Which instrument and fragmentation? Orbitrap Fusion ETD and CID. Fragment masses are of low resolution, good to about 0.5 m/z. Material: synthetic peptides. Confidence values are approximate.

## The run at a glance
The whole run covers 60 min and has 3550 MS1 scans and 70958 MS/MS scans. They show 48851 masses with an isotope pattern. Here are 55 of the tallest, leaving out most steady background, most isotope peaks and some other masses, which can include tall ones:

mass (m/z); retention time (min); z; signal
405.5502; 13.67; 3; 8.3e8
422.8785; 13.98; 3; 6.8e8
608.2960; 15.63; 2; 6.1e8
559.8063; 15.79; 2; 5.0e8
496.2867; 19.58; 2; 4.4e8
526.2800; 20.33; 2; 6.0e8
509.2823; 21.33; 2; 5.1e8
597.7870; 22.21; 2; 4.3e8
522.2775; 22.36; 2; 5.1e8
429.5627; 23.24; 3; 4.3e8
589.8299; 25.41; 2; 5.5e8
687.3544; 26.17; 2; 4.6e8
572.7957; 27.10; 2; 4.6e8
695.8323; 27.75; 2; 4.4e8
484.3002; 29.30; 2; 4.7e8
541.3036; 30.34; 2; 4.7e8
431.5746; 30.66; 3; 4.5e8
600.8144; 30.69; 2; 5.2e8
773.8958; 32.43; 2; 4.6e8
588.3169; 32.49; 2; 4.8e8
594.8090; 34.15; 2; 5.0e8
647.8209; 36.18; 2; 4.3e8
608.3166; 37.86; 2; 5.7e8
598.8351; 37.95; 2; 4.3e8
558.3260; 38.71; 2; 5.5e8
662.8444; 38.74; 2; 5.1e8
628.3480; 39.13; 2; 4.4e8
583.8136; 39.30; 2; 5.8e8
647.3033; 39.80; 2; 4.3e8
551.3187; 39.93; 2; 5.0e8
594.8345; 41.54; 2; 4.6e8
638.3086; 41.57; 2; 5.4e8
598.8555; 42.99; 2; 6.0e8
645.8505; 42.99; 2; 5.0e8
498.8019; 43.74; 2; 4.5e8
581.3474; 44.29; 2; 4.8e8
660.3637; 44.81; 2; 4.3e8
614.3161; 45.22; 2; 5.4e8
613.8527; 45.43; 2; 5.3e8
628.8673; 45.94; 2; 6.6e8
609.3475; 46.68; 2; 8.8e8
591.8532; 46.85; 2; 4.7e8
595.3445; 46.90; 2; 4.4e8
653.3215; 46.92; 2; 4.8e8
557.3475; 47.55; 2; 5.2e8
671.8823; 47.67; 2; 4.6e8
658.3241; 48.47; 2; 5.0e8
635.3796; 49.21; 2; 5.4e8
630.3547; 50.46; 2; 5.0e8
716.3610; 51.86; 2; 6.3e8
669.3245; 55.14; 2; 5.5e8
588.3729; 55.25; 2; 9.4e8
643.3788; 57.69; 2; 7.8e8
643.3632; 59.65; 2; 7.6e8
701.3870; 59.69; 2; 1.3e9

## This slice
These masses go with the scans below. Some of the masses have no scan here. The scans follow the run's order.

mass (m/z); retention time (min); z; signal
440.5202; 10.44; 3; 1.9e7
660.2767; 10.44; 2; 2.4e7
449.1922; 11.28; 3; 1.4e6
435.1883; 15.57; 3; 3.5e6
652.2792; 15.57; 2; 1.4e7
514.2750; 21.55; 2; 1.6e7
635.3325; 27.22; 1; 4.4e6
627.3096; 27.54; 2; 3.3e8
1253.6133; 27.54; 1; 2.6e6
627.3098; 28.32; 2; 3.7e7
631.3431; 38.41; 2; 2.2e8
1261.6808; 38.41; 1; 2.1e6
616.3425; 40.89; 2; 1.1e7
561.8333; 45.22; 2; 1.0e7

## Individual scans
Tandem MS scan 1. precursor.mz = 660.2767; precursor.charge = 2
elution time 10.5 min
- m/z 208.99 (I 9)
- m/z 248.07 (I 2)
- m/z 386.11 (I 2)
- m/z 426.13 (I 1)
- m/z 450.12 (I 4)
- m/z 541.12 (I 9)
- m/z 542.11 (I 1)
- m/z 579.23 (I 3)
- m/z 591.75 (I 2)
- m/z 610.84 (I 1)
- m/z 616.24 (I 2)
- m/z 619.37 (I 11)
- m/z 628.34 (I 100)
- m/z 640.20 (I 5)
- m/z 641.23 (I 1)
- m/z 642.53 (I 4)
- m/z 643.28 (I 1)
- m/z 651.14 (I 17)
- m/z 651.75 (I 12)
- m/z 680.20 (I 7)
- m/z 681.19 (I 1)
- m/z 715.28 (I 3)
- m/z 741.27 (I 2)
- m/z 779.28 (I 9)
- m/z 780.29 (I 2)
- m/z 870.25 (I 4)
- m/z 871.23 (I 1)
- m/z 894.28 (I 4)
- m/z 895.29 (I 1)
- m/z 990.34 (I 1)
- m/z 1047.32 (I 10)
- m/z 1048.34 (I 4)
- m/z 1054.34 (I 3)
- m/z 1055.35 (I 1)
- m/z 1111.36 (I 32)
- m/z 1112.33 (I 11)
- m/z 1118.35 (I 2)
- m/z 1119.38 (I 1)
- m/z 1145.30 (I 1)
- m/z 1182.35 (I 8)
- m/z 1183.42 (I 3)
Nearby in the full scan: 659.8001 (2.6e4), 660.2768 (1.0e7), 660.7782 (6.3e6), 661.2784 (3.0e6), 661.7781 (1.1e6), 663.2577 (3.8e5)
Assigned peaks: b2 = 208.99, b3-H2O = 248.07, y3 = 450.12, b5 = 541.12, b5 M+1 = 542.11, y4 = 579.23, y10(2+) = 591.75, b6 = 640.20, b6 M+1 = 641.23, precursor-H2O(2+) = 651.14, y5 = 680.20, y5 M+1 = 681.19, b7 = 741.27, y6 = 779.28, y6 M+1 = 780.29, b8 = 870.25, b8 M+1 = 871.23, y7 = 894.28, y7 M+1 = 895.29, y8 = 1054.34, y8 M+1 = 1055.35, y9 = 1111.36, y9 M+1 = 1112.33, y10 = 1182.35, y10 M+1 = 1183.42
Top hit: HAGC[Carbamidomethyl]DVTEM[Oxidation]QR
Reliability: 99%

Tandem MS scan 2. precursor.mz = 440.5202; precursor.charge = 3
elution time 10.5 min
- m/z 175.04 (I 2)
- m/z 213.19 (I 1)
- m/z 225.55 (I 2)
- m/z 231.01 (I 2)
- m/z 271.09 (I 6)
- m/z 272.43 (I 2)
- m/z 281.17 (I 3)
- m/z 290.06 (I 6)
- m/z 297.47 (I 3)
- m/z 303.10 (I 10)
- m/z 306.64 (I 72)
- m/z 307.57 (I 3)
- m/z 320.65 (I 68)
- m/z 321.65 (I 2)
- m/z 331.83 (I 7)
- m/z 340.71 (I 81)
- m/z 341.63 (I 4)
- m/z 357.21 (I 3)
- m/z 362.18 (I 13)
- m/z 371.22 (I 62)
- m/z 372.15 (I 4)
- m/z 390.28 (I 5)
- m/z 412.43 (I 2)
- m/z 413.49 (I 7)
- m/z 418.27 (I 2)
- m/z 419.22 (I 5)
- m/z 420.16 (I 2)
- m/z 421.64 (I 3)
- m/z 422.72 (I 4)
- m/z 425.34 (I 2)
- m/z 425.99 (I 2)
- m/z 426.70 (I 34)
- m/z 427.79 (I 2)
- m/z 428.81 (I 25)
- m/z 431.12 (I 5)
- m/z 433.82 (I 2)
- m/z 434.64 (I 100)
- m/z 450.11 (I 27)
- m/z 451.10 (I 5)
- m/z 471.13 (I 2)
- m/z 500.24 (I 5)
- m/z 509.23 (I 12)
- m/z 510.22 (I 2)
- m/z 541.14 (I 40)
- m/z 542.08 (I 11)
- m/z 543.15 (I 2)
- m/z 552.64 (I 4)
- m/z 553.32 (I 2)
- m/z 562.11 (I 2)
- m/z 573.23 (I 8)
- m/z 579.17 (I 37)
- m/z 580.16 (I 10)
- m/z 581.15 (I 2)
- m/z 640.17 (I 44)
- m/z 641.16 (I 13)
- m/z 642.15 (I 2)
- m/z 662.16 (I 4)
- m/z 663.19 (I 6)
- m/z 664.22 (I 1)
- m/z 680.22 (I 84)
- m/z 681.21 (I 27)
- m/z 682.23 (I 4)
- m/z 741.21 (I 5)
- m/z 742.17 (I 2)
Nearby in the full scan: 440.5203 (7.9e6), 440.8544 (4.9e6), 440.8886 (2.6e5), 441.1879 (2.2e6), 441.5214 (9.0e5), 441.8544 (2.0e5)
The same neutral mass as scan 1, at another charge and at about the same time. The peaks in common include that scan's b5, b6, b7, y3, y4 and y5.
Assigned peaks: y3(2+) = 225.55, b5(2+) = 271.09, y4(2+) = 290.06, y2 = 303.10, b6(2+) = 320.65, y5(2+) = 340.71, b7-H2O(2+) = 362.18, b7(2+) = 371.22, y6(2+) = 390.28, b4 = 425.99, b8-H2O(2+) = 426.70, precursor-H2O(3+) = 434.64, y3 = 450.11, y3 M+1 = 451.10, b9(2+) = 509.23, b5 = 541.14, b5 M+1 = 542.08, b10(2+) = 573.23, y4 = 579.17, y4 M+1 = 580.16, b6 = 640.17, b6 M+1 = 641.16, y5 = 680.22, y5 M+1 = 681.21, b7 = 741.21, b7 M+1 = 742.17
Top hit: HAGC[Carbamidomethyl]DVTEM[Oxidation]QR
Reliability: 99%

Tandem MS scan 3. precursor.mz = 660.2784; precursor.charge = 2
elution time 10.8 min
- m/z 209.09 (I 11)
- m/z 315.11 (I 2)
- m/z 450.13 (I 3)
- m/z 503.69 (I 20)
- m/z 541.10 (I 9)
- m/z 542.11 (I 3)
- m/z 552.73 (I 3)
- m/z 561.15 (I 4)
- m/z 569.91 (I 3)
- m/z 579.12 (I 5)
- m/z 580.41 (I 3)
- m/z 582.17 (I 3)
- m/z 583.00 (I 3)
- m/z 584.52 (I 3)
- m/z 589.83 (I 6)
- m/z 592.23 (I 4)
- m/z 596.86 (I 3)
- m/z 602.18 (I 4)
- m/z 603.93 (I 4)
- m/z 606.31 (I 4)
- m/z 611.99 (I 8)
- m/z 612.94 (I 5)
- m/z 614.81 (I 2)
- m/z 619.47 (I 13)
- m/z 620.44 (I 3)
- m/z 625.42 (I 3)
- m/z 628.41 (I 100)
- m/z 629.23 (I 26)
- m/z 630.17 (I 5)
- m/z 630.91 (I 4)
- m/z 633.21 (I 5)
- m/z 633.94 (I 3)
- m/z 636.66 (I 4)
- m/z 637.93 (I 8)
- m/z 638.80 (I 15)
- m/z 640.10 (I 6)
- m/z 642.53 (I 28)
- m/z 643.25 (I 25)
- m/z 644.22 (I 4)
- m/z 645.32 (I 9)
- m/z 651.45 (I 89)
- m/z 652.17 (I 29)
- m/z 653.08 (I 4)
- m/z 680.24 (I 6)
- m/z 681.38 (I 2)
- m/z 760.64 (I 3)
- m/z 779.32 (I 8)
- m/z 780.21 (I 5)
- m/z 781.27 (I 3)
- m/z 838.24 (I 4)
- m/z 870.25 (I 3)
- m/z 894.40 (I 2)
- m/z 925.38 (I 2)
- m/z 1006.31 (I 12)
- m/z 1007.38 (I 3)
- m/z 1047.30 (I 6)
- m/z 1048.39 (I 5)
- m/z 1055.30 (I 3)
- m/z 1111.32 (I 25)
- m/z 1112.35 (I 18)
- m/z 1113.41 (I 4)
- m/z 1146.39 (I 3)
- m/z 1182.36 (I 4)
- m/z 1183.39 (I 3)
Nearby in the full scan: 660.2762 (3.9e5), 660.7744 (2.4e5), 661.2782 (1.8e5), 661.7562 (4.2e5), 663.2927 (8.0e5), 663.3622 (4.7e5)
Same precursor as scan 1 and at about the same time. Recurring here: scan 1's b8, y3, y4, y5, y6, y7, y9 and y10.
Assigned peaks: b2 = 209.09, y3 = 450.13, b5 = 541.10, b5 M+1 = 542.11, y4-H2O = 561.15, y4 = 579.12, b6 = 640.10, precursor-H2O(2+) = 651.45, precursor-NH3(2+) = 652.17, y5 = 680.24, y5 M+1 = 681.38, y6 = 779.32, y6 M+1 = 780.21, b8 = 870.25, y7 = 894.40, y9 = 1111.32, y9 M+1 = 1112.35, y10 = 1182.36, y10 M+1 = 1183.39
Top hit: HAGC[Carbamidomethyl]DVTEM[Oxidation]QR
Reliability: 99%

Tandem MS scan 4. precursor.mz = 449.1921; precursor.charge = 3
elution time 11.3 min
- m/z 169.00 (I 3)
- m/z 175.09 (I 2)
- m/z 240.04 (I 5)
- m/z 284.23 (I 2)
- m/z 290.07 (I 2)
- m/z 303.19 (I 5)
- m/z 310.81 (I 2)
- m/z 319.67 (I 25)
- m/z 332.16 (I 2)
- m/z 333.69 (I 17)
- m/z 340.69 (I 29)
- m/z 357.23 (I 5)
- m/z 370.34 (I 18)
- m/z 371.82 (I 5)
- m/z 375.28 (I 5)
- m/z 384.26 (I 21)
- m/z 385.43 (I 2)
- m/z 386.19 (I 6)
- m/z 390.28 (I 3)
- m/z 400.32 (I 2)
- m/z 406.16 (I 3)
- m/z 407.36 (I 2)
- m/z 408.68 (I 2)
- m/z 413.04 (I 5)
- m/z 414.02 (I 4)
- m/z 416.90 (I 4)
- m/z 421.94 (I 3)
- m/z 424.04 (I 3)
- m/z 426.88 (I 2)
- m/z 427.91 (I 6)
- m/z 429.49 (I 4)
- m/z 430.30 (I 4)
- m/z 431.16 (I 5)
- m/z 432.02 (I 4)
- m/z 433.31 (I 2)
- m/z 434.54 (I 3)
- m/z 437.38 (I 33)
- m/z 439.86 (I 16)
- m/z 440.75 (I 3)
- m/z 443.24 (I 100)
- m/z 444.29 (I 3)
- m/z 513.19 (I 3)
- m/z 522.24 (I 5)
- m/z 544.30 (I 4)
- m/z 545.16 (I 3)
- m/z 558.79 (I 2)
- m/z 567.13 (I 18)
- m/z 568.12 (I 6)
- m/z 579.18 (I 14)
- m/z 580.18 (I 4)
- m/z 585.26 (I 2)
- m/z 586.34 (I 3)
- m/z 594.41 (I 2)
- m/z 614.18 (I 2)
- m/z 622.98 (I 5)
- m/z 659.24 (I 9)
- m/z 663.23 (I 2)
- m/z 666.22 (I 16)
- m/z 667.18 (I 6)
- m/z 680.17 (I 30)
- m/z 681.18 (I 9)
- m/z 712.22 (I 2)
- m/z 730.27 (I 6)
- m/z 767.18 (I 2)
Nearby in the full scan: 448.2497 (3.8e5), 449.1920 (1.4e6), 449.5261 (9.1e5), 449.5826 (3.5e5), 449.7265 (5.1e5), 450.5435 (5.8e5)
Compared with scan 3, this peptide measures about 26.01 Da heavier. The peaks in common include scan 3's y4 and y5. Moved by the same mass: that scan's b5 to 567.13, b6 to 666.22.
Assigned peaks: y1 = 175.09, y2 = 303.19, b6(2+) = 333.69, y5(2+) = 340.69, b7(2+) = 384.26, b8-H2O(2+) = 439.86, precursor-H2O(3+) = 443.24, b5 = 567.13, b5 M+1 = 568.12, y4 = 579.18, y4 M+1 = 580.18, b6 = 666.22, b6 M+1 = 667.18, y5 = 680.17, y5 M+1 = 681.18, b7 = 767.18
Top hit: [Delta:H(2)C(2)]-HAGC[Carbamidomethyl]DVTEM[Oxidation]QR
Reliability: 80%

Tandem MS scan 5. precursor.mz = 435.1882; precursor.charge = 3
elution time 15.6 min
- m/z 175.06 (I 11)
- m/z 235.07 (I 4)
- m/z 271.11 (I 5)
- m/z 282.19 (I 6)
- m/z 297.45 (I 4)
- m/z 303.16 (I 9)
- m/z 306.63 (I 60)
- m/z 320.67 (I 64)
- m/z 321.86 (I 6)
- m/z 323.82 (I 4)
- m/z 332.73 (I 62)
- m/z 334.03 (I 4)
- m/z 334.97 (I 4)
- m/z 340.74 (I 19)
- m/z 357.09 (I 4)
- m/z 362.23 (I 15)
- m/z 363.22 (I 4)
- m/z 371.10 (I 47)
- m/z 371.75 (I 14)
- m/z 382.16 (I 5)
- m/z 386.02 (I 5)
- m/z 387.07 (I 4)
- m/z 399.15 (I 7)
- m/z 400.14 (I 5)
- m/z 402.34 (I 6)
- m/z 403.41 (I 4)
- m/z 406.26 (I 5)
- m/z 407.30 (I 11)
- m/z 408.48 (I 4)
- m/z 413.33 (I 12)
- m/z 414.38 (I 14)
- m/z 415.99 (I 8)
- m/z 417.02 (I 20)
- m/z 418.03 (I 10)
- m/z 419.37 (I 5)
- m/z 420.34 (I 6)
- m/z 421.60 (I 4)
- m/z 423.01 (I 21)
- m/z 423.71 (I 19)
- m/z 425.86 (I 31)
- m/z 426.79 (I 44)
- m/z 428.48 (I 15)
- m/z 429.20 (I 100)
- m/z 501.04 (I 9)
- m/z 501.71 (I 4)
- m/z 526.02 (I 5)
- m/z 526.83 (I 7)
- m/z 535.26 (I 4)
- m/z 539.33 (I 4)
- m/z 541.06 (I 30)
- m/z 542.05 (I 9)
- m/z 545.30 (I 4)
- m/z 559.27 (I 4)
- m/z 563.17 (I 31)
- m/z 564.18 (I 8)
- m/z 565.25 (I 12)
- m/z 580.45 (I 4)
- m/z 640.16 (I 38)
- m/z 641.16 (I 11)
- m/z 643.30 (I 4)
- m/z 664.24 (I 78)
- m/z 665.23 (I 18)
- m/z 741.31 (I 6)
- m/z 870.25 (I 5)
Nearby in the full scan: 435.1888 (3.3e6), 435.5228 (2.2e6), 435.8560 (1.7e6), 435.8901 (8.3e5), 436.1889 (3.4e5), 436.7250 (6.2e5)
Compared with scan 2, this peptide measures about 16.00 Da lighter. Shared peaks include scan 2's b5, b5(2+), b6, b6(2+), b7, b7(2+) and y2. Moved by the same mass, divided by the ion's charge: scan 2's b9(2+) to 501.04, b10(2+) to 565.25, y4 to 563.17, y5 to 664.24, y5(2+) to 332.73.
Assigned peaks: y1 = 175.06, b5(2+) = 271.11, y2 = 303.16, b6(2+) = 320.67, y5(2+) = 332.73, b7-H2O(2+) = 362.23, b7(2+) = 371.10, y6(2+) = 382.16, y3-NH3 = 417.02, b8-H2O(2+) = 426.79, precursor-H2O(3+) = 429.20, b9(2+) = 501.04, b5 = 541.06, b5 M+1 = 542.05, y4 = 563.17, y4 M+1 = 564.18, b10(2+) = 565.25, b6 = 640.16, b6 M+1 = 641.16, y5 = 664.24, y5 M+1 = 665.23, b7 = 741.31, b8 = 870.25
Top hit: HAGC[Carbamidomethyl]DVTEMQR
Reliability: 99%

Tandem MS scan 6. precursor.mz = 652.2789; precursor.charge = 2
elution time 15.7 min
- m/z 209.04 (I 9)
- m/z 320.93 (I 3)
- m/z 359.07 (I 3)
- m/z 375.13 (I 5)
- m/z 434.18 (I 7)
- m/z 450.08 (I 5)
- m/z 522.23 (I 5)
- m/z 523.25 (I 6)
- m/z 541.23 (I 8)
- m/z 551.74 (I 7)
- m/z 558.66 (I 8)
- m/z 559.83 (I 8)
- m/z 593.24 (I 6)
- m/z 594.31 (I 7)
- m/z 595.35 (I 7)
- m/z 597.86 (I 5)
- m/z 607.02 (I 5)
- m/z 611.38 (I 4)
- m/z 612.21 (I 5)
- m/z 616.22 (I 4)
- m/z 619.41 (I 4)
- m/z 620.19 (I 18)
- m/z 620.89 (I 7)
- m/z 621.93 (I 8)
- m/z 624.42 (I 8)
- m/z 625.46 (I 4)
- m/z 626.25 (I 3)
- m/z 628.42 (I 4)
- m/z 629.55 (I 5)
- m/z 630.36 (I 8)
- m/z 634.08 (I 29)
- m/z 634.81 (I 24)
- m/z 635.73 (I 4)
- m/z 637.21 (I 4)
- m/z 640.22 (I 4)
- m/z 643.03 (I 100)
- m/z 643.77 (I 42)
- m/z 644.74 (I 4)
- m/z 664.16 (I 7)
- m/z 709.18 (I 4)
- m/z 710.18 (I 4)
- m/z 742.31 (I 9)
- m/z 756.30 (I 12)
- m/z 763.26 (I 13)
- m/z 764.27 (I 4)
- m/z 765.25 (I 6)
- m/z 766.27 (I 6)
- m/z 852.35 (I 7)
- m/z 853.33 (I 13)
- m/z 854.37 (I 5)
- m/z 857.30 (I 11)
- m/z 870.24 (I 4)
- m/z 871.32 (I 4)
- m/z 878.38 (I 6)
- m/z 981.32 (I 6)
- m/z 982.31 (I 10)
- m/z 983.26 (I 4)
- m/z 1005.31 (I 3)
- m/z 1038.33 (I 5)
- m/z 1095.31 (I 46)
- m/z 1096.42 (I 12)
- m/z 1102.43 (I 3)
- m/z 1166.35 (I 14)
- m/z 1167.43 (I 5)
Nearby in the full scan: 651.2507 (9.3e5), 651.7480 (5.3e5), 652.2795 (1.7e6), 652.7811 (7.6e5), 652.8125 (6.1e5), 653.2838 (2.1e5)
The same neutral mass as scan 5, in a different charge state and at about the same time. Recurring here: that scan's b5, b6, b8 and y5.
Assigned peaks: b2 = 209.04, y3 = 434.18, b5 = 541.23, b6 = 640.22, precursor-H2O(2+) = 643.03, y5 = 664.16, y6 = 763.26, y6 M+1 = 764.27, b8 = 870.24, y7 = 878.38, y8 = 1038.33, y9 = 1095.31, y9 M+1 = 1096.42, y10 = 1166.35, y10 M+1 = 1167.43
Top hit: HAGC[Carbamidomethyl]DVTEMQR
Reliability: 99%

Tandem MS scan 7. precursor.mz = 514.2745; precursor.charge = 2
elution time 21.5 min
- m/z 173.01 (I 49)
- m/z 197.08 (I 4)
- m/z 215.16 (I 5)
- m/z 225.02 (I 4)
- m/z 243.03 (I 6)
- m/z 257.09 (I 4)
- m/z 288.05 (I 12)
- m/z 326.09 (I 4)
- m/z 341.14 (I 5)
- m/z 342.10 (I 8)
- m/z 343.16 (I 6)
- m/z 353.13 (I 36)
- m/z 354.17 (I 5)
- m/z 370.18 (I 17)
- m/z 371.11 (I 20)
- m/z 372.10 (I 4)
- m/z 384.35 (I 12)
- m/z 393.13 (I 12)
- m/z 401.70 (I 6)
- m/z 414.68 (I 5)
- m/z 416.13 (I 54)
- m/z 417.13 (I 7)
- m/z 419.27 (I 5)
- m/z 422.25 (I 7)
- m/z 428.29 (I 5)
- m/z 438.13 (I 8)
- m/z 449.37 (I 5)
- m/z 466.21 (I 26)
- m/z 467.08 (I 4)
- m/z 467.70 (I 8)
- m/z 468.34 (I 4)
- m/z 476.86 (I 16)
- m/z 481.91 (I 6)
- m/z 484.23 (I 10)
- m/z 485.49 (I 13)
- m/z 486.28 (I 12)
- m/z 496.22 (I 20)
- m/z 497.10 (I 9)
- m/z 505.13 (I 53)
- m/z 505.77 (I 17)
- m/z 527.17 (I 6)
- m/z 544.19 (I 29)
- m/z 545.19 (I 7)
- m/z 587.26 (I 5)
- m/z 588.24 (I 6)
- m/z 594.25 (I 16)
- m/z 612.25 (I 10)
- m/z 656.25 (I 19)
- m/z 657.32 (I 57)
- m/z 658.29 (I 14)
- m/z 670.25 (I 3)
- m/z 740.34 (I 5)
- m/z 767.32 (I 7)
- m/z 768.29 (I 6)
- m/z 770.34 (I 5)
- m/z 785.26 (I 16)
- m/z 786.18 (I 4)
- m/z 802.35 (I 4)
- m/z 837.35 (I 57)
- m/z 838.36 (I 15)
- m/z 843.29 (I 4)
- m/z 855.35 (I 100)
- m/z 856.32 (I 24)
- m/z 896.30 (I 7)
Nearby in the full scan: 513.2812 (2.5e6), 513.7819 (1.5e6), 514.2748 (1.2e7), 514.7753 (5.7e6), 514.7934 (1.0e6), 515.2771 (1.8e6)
Assigned peaks: y2 = 173.01, a2 = 215.16, b2-H2O = 225.02, b2 = 243.03, y3 = 288.05, b3-H2O = 353.13, b3 = 371.11, b3 M+1 = 372.10, y7(2+) = 393.13, y4 = 416.13, y4 M+1 = 417.13, b4-H2O = 466.21, b8(2+) = 476.86, b4 = 484.23, precursor-H2O(2+) = 505.13, y5-NH3 = 527.17, y5 = 544.19, y5 M+1 = 545.19, b5-H2O = 594.25, b5 = 612.25, y6 = 657.32, y6 M+1 = 658.29, b6 = 740.34, y7-H2O = 767.32, y7 = 785.26, y7 M+1 = 786.18, b7-H2O = 837.35, b7 = 855.35, b7 M+1 = 856.32
Top hit: EIQLQKDPG
Reliability: 99%

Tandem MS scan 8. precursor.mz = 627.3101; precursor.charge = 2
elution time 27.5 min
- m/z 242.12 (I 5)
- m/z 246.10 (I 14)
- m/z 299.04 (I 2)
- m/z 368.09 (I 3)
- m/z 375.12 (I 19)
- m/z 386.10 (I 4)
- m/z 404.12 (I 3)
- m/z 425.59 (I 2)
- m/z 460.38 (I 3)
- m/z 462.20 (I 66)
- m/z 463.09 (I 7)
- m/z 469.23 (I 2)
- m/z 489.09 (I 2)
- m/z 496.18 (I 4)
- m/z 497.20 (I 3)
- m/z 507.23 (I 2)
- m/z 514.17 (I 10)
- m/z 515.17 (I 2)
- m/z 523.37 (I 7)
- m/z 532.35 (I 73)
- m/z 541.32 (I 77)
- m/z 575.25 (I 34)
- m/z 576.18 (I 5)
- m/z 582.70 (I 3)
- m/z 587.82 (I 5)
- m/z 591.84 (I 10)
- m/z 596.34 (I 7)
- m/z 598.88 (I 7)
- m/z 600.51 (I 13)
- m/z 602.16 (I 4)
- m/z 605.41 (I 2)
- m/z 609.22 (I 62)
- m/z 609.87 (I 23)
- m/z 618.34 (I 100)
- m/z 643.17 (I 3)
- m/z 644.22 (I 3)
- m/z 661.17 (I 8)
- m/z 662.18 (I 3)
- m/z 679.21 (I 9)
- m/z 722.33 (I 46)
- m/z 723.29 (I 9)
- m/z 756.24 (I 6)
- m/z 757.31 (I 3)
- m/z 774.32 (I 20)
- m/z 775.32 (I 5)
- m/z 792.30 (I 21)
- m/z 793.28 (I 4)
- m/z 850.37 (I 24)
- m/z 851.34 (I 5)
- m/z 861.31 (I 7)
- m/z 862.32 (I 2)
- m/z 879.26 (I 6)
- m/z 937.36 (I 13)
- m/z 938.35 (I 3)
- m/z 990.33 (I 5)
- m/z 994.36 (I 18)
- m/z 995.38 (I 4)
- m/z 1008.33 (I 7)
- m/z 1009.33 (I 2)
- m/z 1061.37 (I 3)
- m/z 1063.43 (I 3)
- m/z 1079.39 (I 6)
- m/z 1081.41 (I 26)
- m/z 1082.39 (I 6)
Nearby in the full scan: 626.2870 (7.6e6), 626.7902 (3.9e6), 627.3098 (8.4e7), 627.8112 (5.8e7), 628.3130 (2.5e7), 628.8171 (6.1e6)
Assigned peaks: b3-H2O = 242.12, y2 = 246.10, b4-H2O = 299.04, y3 = 375.12, b5-H2O = 386.10, b5 = 404.12, y4 = 462.20, y4 M+1 = 463.09, y8(2+) = 469.23, b6-H2O = 514.17, y10-H2O(2+) or b6 = 532.35, y10(2+) = 541.32, y5 = 575.25, y5 M+1 = 576.18, y11(2+) = 591.84, precursor-H2O(2+) = 618.34, b7-H2O = 661.17, b7 = 679.21, y6 = 722.33, y6 M+1 = 723.29, b8-H2O = 774.32, b8 = 792.30, b8 M+1 = 793.28, y7 = 850.37, b9-H2O = 861.31, b9 = 879.26, y8 = 937.36, y8 M+1 = 938.35, b10-H2O = 990.33, y9 = 994.36, y9 M+1 = 995.38, b10 = 1008.33, b10 M+1 = 1009.33, b11-H2O = 1061.37, y10-H2O = 1063.43, b11 = 1079.39, y10 = 1081.41, y10 M+1 = 1082.39
Top hit: ATSGSQFLSEAR
Reliability: 99%

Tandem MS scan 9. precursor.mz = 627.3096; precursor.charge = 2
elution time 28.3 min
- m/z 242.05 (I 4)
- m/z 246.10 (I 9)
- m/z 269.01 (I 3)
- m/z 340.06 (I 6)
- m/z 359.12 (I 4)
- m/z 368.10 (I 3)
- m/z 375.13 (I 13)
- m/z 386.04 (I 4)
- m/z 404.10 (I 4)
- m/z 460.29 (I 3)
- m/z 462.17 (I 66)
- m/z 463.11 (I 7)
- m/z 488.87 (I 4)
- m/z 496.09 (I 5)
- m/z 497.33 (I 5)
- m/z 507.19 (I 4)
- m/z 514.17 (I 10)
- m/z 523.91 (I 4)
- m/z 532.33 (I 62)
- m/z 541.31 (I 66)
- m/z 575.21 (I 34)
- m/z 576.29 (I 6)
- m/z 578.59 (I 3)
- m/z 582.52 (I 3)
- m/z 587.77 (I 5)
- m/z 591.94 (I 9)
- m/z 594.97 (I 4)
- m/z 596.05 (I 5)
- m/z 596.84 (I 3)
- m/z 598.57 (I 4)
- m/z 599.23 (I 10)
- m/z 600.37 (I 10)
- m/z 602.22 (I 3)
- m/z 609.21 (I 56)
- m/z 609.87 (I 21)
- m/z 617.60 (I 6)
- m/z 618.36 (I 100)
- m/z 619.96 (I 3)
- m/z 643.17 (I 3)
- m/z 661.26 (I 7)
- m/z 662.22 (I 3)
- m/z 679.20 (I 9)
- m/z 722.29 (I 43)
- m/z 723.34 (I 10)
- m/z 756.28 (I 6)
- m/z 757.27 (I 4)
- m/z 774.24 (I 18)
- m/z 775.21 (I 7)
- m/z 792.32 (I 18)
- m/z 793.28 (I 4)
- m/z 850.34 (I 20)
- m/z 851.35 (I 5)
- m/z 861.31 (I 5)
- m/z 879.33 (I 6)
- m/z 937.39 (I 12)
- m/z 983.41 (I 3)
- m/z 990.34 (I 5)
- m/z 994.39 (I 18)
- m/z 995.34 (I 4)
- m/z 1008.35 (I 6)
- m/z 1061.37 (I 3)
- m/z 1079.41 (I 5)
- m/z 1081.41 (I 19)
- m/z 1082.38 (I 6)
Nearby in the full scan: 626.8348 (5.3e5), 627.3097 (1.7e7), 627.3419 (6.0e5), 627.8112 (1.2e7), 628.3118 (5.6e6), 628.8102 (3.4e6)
The same precursor as scan 8. Recurring here: scan 8's y5, y6, y7, y8, y9, y10, y10(2+) and y11(2+).
Assigned peaks: b3-H2O = 242.05, y2 = 246.10, y3 = 375.13, b5-H2O = 386.04, b5 = 404.10, y4 = 462.17, y4 M+1 = 463.11, b6-H2O = 514.17, y10-H2O(2+) or b6 = 532.33, y10(2+) = 541.31, y5 = 575.21, y5 M+1 = 576.29, y11(2+) = 591.94, precursor-H2O(2+) = 618.36, b7-H2O = 661.26, b7 = 679.20, y6 = 722.29, y6 M+1 = 723.34, b8-H2O = 774.24, b8 = 792.32, b8 M+1 = 793.28, y7 = 850.34, b9-H2O = 861.31, b9 = 879.33, y8 = 937.39, b10-H2O = 990.34, y9 = 994.39, y9 M+1 = 995.34, b10 = 1008.35, b11-H2O = 1061.37, b11 = 1079.41, y10 = 1081.41, y10 M+1 = 1082.38
Top hit: ATSGSQFLSEAR
Reliability: 99%

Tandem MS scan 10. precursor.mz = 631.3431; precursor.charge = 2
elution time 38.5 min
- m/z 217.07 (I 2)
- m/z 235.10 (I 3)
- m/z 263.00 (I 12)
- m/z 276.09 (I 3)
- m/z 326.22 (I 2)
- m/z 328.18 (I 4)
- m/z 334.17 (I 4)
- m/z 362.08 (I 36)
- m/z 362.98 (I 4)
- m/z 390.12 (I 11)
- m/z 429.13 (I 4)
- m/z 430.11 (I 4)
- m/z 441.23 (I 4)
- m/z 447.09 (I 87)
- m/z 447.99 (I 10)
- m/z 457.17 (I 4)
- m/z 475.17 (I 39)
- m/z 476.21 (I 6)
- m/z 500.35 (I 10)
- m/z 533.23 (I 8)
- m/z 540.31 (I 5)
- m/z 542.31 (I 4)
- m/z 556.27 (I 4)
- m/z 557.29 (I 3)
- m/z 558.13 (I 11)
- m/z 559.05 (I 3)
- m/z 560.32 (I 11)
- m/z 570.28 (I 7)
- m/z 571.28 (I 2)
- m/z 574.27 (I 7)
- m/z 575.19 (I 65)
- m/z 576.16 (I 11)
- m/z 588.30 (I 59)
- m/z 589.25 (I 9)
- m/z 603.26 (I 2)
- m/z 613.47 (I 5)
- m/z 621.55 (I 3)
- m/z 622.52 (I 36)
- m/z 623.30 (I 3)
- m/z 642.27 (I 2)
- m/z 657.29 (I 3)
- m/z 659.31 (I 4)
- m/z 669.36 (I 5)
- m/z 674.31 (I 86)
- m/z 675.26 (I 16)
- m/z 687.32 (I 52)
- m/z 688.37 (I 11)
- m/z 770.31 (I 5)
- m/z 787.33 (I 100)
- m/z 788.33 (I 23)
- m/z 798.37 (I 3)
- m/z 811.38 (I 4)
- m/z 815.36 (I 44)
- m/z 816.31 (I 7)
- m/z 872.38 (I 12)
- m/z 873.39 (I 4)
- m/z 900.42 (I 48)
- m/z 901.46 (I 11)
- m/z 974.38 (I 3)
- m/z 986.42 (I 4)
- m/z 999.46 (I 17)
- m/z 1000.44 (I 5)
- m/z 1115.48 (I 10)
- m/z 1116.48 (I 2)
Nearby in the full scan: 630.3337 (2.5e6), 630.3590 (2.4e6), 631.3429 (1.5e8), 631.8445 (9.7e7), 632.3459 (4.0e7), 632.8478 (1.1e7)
Assigned peaks: a2 = 235.10, b2 = 263.00, y2 = 276.09, a3 = 334.17, b3 = 362.08, b3 M+1 = 362.98, y3 = 390.12, y4-H2O = 429.13, y4-NH3 = 430.11, y4 = 447.09, y4 M+1 = 447.99, b4-H2O = 457.17, b4 = 475.17, b4 M+1 = 476.21, y9(2+) = 500.35, y5-NH3 = 558.13, y5-NH3 M+1 = 559.05, a5 = 560.32, b5-H2O = 570.28, b5-H2O M+1 = 571.28, y5 = 575.19, y5 M+1 = 576.16, b5 = 588.30, b5 M+1 = 589.25, precursor-H2O(2+) = 622.52, y6-NH3 = 657.29, a6 = 659.31, b6-H2O = 669.36, y6 = 674.31, y6 M+1 = 675.26, b6 = 687.32, b6 M+1 = 688.37, y7-NH3 = 770.31, y7 = 787.33, y7 M+1 = 788.33, b7-NH3 = 798.37, b7 = 815.36, b7 M+1 = 816.31, b8 = 872.38, b8 M+1 = 873.39, y8 = 900.42, y8 M+1 = 901.46, b9 = 986.42, y9 = 999.46, y9 M+1 = 1000.44, b10 = 1115.48, b10 M+1 = 1116.48
Top hit: FDVILVQGNEK
Reliability: 99%

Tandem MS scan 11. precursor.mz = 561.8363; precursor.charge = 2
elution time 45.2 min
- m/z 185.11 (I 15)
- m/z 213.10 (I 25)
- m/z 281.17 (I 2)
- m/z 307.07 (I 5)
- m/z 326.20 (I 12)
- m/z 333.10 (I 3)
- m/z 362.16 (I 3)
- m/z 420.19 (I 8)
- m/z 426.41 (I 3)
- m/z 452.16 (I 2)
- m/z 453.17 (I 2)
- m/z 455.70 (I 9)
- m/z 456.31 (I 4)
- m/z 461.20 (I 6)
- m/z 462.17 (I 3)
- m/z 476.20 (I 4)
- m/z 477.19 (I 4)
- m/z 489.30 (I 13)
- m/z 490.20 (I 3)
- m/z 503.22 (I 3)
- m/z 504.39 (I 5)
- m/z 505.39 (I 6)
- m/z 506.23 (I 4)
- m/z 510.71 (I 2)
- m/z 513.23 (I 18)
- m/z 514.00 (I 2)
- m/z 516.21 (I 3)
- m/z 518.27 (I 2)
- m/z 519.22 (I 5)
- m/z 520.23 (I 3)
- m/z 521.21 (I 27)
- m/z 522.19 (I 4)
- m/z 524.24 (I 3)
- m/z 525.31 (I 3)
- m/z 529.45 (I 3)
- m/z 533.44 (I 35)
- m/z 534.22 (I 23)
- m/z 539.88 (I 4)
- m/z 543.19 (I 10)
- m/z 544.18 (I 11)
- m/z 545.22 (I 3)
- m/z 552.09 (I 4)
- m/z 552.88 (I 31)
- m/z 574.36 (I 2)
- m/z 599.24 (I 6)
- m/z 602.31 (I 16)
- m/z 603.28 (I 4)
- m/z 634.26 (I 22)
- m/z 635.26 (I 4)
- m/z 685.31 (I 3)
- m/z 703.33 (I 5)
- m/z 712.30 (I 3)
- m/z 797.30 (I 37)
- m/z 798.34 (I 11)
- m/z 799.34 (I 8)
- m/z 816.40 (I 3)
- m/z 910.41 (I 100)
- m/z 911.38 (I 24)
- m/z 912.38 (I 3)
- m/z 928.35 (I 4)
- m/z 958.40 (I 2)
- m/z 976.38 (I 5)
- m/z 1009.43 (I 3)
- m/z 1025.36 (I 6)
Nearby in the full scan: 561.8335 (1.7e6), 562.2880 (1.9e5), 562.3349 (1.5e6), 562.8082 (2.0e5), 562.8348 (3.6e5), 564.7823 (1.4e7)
Assigned peaks: a2 = 185.11, b2 = 213.10, y2 = 307.07, b3 = 326.20, y3 = 420.19, y7(2+) = 455.70, a4 = 461.20, b4 = 489.30, b4 M+1 = 490.20, y4-H2O = 503.22, y4 = 521.21, y4 M+1 = 522.19, precursor-H2O(2+) = 552.88, a5 = 574.36, b5 = 602.31, b5 M+1 = 603.28, y5 = 634.26, y5 M+1 = 635.26, b6-H2O = 685.31, b6 = 703.33, y6 = 797.30, y6 M+1 = 798.34, b7 = 816.40, y7 = 910.41, y7 M+1 = 911.38, b8-H2O = 958.40, y8 = 1009.43
Top hit: IVLYLTLC[Carbamidomethyl]K
Reliability: 90%

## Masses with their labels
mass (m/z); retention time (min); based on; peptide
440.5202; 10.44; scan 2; HAGC[Carbamidomethyl]DVTEM[Oxidation]QR
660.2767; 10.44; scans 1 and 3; HAGC[Carbamidomethyl]DVTEM[Oxidation]QR
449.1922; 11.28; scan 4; [Delta:H(2)C(2)]-HAGC[Carbamidomethyl]DVTEM[Oxidation]QR (uncertain)
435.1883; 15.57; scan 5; HAGC[Carbamidomethyl]DVTEMQR
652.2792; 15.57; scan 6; HAGC[Carbamidomethyl]DVTEMQR
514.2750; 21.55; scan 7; EIQLQKDPG
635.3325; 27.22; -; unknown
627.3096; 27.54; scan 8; ATSGSQFLSEAR
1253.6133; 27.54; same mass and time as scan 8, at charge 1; ATSGSQFLSEAR
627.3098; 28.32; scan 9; ATSGSQFLSEAR
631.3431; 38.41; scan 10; FDVILVQGNEK
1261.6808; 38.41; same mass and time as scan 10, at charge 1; FDVILVQGNEK
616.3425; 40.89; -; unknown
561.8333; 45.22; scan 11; IVLYLTLC[Carbamidomethyl]K